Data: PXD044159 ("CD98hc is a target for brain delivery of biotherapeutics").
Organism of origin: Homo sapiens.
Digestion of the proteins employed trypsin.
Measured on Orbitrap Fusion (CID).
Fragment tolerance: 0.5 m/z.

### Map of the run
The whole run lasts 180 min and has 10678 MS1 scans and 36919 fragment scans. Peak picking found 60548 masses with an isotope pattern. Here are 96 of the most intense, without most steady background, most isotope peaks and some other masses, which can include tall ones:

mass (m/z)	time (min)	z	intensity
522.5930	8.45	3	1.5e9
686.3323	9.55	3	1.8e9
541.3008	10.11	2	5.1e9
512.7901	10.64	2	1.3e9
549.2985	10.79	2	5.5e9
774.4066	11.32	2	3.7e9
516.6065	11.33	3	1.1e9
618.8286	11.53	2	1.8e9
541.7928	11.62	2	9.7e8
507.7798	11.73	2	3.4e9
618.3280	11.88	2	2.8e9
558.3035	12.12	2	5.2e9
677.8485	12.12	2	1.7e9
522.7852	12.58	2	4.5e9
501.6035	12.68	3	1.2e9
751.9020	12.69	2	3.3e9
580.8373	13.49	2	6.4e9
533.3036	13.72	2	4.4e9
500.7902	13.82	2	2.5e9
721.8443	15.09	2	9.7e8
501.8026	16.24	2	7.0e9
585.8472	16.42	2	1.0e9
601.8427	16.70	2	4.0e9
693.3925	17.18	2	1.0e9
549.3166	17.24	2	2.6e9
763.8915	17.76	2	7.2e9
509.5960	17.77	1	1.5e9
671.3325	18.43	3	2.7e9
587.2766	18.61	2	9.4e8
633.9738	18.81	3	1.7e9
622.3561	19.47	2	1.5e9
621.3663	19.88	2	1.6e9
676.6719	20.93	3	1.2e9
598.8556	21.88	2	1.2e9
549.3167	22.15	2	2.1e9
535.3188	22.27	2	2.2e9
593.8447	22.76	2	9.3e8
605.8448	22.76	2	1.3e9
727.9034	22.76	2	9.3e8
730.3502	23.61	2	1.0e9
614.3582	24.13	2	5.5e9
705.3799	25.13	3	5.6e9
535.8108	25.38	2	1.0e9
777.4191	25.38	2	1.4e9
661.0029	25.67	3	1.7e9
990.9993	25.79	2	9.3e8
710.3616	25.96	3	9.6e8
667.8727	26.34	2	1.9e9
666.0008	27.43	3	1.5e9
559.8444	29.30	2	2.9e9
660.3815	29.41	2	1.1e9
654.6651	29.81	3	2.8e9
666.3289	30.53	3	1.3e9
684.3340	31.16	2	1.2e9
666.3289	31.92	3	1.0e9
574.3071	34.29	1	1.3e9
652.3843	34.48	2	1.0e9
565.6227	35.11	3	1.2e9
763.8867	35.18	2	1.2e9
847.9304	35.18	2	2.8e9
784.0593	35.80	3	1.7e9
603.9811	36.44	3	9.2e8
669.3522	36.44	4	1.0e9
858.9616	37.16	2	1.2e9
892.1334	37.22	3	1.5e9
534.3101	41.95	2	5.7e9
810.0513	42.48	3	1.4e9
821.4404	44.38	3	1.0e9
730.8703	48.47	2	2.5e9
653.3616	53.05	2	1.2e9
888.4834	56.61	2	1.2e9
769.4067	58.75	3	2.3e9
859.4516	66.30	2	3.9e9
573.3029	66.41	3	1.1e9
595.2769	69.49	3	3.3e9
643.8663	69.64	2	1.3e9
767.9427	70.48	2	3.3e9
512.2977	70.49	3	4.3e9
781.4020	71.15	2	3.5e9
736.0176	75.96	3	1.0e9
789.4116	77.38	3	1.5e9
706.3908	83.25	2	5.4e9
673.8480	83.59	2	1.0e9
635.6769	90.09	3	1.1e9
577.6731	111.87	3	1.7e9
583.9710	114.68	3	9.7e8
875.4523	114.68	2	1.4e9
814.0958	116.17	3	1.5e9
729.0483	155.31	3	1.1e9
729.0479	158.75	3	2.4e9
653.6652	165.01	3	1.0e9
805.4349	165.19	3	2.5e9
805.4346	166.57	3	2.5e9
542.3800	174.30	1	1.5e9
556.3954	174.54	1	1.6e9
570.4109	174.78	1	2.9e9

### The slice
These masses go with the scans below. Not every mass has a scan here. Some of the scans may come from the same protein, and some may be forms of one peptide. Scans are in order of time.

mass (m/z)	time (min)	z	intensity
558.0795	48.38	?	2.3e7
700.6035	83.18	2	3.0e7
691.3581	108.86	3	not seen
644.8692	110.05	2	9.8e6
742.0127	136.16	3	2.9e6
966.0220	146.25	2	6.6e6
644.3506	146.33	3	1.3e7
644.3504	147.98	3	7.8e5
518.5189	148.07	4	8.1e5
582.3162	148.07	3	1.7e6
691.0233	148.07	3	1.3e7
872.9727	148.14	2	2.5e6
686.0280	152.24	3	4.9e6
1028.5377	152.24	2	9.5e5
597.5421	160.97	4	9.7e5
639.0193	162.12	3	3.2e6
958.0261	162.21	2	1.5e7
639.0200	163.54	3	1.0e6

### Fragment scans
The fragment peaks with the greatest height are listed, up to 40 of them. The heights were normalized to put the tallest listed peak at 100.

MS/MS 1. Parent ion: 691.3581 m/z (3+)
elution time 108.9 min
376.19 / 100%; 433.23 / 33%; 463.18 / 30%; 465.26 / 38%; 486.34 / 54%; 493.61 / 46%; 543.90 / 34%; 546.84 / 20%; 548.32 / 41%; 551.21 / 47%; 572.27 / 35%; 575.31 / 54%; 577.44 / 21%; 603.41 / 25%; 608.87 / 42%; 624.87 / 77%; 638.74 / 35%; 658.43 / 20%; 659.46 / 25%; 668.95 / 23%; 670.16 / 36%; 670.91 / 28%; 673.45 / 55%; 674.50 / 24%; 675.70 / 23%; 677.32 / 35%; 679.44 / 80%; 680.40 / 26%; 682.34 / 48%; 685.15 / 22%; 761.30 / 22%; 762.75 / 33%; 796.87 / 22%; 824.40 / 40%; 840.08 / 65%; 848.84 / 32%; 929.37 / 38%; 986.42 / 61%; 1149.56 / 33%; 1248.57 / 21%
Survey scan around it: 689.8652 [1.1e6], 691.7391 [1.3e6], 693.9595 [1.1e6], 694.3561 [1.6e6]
Matches:
* (+229.16)-EGDVGSLVYVM(+15.99)EDGK(+229.16) [0.99]
Annotated peaks:
mz,ion
376.19,y1
433.23,y2
548.32,y3
677.32,y4
824.40,y5
543.90,y7^2+
986.42,b8
493.61,b8^2+
1149.56,b9
575.31,b9^2+
1248.57,b10
624.87,b10^2+
762.75,b12^2+
848.84,b14^2+
840.08,b14-H2O^2+

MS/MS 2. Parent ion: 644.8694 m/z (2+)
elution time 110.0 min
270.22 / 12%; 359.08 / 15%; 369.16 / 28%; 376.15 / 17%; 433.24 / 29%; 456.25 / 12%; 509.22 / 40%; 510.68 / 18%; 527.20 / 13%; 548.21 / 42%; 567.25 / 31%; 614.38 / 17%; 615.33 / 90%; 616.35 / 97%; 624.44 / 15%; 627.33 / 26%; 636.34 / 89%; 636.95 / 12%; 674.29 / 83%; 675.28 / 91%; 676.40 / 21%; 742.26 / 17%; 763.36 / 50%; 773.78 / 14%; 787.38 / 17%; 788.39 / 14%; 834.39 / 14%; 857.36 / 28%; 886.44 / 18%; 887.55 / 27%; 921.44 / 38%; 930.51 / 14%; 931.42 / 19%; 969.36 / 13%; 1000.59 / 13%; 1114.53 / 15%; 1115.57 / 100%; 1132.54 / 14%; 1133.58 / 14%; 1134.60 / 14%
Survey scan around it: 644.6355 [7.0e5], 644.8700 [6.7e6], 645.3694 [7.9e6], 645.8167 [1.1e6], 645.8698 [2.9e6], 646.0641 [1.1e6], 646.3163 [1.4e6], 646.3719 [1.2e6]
Matches:
* (+229.16)-ESIDLVLDR [0.65]
Annotated peaks:
mz,ion
615.33,y5
930.51,y8
359.08,b1
674.29,b4
787.38,b5
886.44,b6
1114.53,b8

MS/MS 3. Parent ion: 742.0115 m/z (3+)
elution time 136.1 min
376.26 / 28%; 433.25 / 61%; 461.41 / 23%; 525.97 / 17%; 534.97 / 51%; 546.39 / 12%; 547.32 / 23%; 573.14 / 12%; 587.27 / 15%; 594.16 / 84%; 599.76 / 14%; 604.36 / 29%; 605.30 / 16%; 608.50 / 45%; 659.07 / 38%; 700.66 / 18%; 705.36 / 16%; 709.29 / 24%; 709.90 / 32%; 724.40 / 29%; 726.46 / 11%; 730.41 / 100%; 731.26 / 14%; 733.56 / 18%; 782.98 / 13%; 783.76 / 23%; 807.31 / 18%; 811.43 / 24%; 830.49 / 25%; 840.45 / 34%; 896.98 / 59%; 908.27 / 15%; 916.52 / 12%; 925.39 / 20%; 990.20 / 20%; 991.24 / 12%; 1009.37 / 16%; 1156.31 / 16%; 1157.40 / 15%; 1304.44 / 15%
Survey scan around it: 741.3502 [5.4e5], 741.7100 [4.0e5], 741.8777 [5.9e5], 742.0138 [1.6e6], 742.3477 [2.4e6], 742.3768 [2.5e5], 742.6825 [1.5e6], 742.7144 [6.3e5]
Matches:
* INDDDSFTTFFSETGNGK(+229.16) [0.99]
Annotated peaks:
mz,ion
376.26,y1
433.25,y2
547.32,y3
604.36,y4
705.36,y5
461.41,y7^2+
534.97,y8^2+
608.50,y9^2+
659.07,y10^2+
709.29,y11^2+
782.98,y12^2+
573.14,b5
807.31,b7
908.27,b8
1009.37,b9
587.27,y4-NH3
830.49,b15-H2O^2+

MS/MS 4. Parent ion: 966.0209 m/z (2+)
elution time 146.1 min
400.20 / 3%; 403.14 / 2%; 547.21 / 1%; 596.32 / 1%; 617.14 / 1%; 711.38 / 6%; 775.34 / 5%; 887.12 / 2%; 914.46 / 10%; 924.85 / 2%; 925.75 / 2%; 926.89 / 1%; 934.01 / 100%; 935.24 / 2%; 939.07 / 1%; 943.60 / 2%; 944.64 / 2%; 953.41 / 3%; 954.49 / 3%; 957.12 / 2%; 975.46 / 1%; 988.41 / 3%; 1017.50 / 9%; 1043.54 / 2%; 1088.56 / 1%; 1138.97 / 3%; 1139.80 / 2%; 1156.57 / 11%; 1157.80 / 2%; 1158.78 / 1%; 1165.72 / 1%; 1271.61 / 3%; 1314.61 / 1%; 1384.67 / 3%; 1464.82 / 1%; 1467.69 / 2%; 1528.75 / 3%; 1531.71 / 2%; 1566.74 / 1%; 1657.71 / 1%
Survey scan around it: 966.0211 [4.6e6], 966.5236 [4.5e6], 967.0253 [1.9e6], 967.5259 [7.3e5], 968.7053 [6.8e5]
Matches:
* (+229.16)-AVM(+15.99)IDLEPTVVDEVR [0.99]
Annotated peaks:
mz,ion
403.14,y3
914.46,y8
1156.57,y10
1271.61,y11
1384.67,y12
400.20,b2
547.21,b3
775.34,b5
1017.50,b7
1528.75,b12

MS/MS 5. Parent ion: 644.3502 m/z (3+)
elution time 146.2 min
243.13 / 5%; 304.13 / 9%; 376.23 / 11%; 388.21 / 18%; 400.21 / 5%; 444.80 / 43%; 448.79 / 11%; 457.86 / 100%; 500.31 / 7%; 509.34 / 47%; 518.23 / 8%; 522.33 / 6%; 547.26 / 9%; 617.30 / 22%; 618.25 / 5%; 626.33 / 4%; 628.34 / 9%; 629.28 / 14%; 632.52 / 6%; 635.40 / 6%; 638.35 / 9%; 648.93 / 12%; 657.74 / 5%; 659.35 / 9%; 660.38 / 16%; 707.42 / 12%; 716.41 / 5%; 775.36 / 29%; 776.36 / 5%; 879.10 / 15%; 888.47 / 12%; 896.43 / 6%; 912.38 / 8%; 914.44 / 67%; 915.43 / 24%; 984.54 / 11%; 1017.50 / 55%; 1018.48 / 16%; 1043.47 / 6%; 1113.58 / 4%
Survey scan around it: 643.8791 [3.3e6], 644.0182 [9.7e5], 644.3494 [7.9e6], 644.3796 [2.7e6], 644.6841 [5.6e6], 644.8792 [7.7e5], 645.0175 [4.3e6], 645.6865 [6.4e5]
Same neutral mass as scan 4, in a different charge state and at about the same time. Shared peaks include scan 4's b2, b3, b5, b7 and y8.
Matches:
* (+229.16)-AVM(+15.99)IDLEPTVVDEVR [0.99]
Annotated peaks:
mz,ion
518.23,y4
617.30,y5
716.41,y6
914.44,y8
457.86,y8^2+
1043.47,y9
522.33,y9^2+
400.21,b2
547.26,b3
660.38,b4
775.36,b5
388.21,b5^2+
888.47,b6
444.80,b6^2+
1017.50,b7
509.34,b7^2+
657.74,b10^2+
707.42,b11^2+
879.10,b14^2+
896.43,y8-H2O
448.79,y8-H2O^2+
648.93,b10-H2O^2+
638.35,p-H2O^3+
618.25,y5 M+1
776.36,b5 M+1
915.43,y8 M+1
1018.48,b7 M+1

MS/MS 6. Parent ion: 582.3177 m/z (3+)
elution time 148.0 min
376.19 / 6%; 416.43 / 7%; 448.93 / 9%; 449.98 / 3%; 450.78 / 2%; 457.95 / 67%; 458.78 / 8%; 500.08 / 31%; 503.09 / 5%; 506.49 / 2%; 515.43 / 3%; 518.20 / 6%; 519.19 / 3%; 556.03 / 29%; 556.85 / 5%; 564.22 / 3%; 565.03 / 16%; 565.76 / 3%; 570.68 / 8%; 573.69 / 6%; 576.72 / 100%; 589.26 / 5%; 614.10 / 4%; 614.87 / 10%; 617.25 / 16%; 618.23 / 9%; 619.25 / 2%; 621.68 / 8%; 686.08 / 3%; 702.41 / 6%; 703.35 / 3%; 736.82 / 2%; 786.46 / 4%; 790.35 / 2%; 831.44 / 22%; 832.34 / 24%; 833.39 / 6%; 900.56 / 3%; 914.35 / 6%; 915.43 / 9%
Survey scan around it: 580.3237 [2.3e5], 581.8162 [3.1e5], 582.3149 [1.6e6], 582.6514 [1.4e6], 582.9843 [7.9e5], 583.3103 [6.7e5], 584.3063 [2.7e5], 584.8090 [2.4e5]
Relative to scan 4, the neutral mass is about 186.10 Da lighter. Shared peaks include scan 4's y8. Shifted by that mass: that scan's b5 to 589.26 (b3 here), b7 to 831.44 (b5 here).
Matches:
* (+229.16)-MIDLEPTVVDEVR [0.90]
Annotated peaks:
mz,ion
518.20,y4
617.25,y5
914.35,y8
457.95,y8^2+
589.26,b3
702.41,b4
831.44,b5
565.03,b8^2+
448.93,y8-H2O^2+
556.03,b8-H2O^2+
703.35,b4 M+1

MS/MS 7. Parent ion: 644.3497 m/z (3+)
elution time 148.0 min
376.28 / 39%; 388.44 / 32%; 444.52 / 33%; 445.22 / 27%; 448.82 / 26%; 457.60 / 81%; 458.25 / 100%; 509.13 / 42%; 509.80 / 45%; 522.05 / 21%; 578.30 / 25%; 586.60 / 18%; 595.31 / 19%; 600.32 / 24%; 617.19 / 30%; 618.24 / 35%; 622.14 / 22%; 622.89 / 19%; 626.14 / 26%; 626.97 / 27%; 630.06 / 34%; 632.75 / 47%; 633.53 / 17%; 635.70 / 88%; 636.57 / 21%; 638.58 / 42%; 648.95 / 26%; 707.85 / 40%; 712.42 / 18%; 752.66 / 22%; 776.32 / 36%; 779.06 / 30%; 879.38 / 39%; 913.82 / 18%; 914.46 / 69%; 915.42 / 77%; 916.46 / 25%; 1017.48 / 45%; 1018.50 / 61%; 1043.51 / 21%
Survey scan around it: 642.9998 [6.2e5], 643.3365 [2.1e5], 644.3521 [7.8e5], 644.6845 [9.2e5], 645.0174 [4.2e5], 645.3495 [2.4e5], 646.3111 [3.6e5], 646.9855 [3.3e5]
Same precursor as scan 5, but 2 min later. Recurring here: that scan's b7^2+, b11^2+, b14^2+, y5, y8, y8^2+, y9 and y9^2+.
Matches:
* (+229.16)-AVM(+15.99)IDLEPTVVDEVR [0.90]
Annotated peaks:
mz,ion
617.19,y5
914.46,y8
458.25,y8^2+
1043.51,y9
522.05,y9^2+
1017.48,b7
509.13,b7^2+
707.85,b11^2+
879.38,b14^2+
600.32,y5-NH3
448.82,y8-H2O^2+
648.95,b10-H2O^2+
638.58,p-H2O^3+

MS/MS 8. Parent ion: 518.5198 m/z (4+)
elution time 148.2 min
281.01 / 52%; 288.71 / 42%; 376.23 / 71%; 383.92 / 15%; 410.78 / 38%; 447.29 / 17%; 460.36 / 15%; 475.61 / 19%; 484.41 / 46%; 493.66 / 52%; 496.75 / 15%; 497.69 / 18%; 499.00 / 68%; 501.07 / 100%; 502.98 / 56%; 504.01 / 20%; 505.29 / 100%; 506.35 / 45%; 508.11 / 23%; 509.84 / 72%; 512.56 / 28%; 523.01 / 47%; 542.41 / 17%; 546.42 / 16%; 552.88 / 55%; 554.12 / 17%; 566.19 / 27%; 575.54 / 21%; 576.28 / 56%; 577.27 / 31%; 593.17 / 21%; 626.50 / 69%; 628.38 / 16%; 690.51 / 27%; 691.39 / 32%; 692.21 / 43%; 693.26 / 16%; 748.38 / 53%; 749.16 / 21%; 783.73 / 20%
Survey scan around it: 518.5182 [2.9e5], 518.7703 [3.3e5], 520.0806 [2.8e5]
Matches:
* STGEAFVQFASQEIAEK(+229.16) [0.90]
Annotated peaks:
mz,ion
376.23,y1
505.29,y2
576.28,y3
552.88,y8^2+
626.50,y9^2+
690.51,y10^2+
593.17,b6
410.78,b8^2+
484.41,b9^2+
748.38,b14^2+
783.73,b15^2+
692.21,b7 or b13^2+
506.35,y2 M+1

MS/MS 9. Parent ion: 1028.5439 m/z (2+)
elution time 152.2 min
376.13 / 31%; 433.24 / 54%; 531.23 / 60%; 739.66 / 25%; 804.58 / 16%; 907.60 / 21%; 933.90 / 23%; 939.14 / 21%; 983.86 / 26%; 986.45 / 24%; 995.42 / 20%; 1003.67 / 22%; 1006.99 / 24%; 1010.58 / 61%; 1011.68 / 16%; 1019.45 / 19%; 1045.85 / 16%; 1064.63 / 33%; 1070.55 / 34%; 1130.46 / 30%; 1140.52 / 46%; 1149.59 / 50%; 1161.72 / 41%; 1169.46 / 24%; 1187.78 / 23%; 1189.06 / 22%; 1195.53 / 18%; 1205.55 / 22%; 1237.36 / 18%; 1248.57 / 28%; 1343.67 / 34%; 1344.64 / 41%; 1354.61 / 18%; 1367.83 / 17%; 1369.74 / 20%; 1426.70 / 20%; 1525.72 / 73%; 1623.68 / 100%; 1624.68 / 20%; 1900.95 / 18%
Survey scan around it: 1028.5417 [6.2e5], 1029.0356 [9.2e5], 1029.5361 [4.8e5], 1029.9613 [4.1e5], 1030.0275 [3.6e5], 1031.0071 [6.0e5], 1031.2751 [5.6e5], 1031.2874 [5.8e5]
Against scan 1, this peptide measures about 15.98 Da lighter. Recurring here: that scan's b8, b9, b10, y1 and y2.
Matches:
* (+229.16)-EGDVGSLVYVMEDGK(+229.16) [0.90]
Annotated peaks:
mz,ion
376.13,y1
433.24,y2
1070.55,y7
1169.46,y8
1369.74,y10
1426.70,y11
1525.72,y12
531.23,b3
986.45,b8
1149.59,b9
1248.57,b10
1623.68,b13
1019.45,p-H2O^2+
1624.68,b13 M+1

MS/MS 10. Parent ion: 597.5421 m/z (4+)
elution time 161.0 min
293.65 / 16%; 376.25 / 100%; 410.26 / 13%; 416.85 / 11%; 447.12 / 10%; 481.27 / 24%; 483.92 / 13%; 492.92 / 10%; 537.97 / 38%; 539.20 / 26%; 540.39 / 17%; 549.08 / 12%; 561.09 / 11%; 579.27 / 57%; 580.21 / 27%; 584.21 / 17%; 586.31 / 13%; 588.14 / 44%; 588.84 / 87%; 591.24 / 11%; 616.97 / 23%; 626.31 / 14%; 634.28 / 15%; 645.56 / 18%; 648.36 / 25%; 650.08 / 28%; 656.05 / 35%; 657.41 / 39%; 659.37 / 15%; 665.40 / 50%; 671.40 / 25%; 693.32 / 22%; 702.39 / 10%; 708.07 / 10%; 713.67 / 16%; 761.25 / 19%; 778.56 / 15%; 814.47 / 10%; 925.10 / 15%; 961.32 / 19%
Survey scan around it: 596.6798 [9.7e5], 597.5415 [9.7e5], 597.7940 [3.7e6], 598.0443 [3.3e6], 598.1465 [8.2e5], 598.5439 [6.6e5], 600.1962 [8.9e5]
Matches:
* QAFDDAIAELDTLNEDSYK(+229.16) [0.99]
Annotated peaks:
mz,ion
376.25,y1
626.31,y3
492.92,y6^2+
657.41,y9^2+
713.67,y10^2+
778.56,y11^2+
761.25,b7
961.32,b9
481.27,b9^2+
537.97,b10^2+
702.39,b13^2+
925.10,b17^2+
586.31,b11-H2O^2+
693.32,b13-H2O^2+
648.36,b6 or y9-H2O^2+

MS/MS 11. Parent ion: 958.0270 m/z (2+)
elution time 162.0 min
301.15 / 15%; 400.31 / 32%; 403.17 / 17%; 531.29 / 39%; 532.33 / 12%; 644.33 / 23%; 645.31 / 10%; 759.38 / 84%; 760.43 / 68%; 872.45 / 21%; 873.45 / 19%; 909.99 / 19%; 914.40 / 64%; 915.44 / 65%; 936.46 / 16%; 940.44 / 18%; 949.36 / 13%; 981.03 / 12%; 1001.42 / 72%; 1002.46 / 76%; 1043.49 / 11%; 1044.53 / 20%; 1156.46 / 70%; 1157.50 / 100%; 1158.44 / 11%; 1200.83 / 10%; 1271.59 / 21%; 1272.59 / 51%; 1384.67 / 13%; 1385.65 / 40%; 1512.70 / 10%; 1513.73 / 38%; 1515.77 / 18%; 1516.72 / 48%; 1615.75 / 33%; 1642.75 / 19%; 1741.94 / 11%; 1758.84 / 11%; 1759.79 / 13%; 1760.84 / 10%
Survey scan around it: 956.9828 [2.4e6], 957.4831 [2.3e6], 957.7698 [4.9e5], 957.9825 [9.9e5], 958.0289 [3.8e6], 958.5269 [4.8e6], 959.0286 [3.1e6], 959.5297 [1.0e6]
Against scan 4, the neutral mass is about 15.99 Da lighter. Recurring here: that scan's b2, y3, y8, y10, y11 and y12. Moved by the same mass: that scan's b3 to 531.29, b5 to 759.38, b7 to 1001.42, b12 to 1512.70.
Matches:
* (+229.16)-AVMIDLEPTVVDEVR [0.99]
Annotated peaks:
mz,ion
403.17,y3
914.40,y8
1043.49,y9
1156.46,y10
1271.59,y11
1384.67,y12
1515.77,y13
301.15,b1
400.31,b2
531.29,b3
644.33,b4
759.38,b5
872.45,b6
1001.42,b7
1512.70,b12
532.33,b3 M+1
645.31,b4 M+1

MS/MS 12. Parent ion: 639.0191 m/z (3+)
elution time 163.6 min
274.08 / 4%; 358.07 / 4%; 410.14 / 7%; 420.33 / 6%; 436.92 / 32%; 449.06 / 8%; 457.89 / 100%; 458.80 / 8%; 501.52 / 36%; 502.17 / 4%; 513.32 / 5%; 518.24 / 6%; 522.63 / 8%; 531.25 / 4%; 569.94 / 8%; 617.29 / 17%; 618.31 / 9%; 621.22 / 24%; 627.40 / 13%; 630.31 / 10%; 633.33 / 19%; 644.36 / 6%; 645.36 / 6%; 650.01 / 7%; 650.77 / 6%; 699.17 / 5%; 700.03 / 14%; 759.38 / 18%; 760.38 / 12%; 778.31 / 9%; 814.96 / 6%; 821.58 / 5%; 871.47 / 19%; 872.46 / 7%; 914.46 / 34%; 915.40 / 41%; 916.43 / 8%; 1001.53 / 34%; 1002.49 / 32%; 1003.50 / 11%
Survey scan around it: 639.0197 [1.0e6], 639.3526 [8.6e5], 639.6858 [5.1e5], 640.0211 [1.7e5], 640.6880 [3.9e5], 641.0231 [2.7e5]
The same neutral mass as scan 11, in a different charge state, but 2 min later. Shared peaks include scan 11's b3, b4, b5, b7 and y8.
Matches:
* (+229.16)-AVMIDLEPTVVDEVR [0.99]
Annotated peaks:
mz,ion
274.08,y2
518.24,y4
617.29,y5
914.46,y8
457.89,y8^2+
522.63,y9^2+
531.25,b3
644.36,b4
759.38,b5
436.92,b6^2+
1001.53,b7
501.52,b7^2+
650.01,b10^2+
821.58,b13^2+
569.94,y10-H2O^2+
627.40,y11-H2O^2+
633.33,p-H2O^3+
618.31,y5 M+1

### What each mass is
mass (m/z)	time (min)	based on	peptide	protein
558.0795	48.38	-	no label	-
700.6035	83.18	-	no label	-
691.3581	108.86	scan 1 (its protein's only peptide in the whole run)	(+229.16)-EGDVGSLVYVM(+15.99)EDGK(+229.16)	PRKG1 (rests on one peptide)
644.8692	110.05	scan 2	(+229.16)-ESIDLVLDR (uncertain)	TUBA8, if the peptide is right
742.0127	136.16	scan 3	INDDDSFTTFFSETGNGK(+229.16)	TUBA8
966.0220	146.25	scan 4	(+229.16)-AVM(+15.99)IDLEPTVVDEVR	TUBA8
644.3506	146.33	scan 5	(+229.16)-AVM(+15.99)IDLEPTVVDEVR	TUBA8
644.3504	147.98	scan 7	(+229.16)-AVM(+15.99)IDLEPTVVDEVR	TUBA8
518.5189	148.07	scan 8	STGEAFVQFASQEIAEK(+229.16)	HNRNPH1 (or a close relative)
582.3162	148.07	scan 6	(+229.16)-MIDLEPTVVDEVR	TUBA8
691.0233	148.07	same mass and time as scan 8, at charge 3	STGEAFVQFASQEIAEK(+229.16)	HNRNPH1 (or a close relative)
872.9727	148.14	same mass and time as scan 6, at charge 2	(+229.16)-MIDLEPTVVDEVR	TUBA8
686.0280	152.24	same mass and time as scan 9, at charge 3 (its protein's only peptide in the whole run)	(+229.16)-EGDVGSLVYVMEDGK(+229.16)	PRKG1 (rests on one peptide)
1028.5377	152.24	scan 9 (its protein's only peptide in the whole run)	(+229.16)-EGDVGSLVYVMEDGK(+229.16)	PRKG1 (rests on one peptide)
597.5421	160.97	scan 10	QAFDDAIAELDTLNEDSYK(+229.16)	YWHAH
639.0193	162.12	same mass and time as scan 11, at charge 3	(+229.16)-AVMIDLEPTVVDEVR	TUBA8
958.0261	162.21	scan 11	(+229.16)-AVMIDLEPTVVDEVR	TUBA8
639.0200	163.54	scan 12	(+229.16)-AVMIDLEPTVVDEVR	TUBA8

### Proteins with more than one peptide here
- Scans 3, 4, 5, 6, 7, 11 and 12: 3 peptides of Tubulin alpha-8 chain (TUBA8, Q9NY65). These scans cover residues 43-60 and 65-79 of its 449 residues. Scan 2 may belong here too.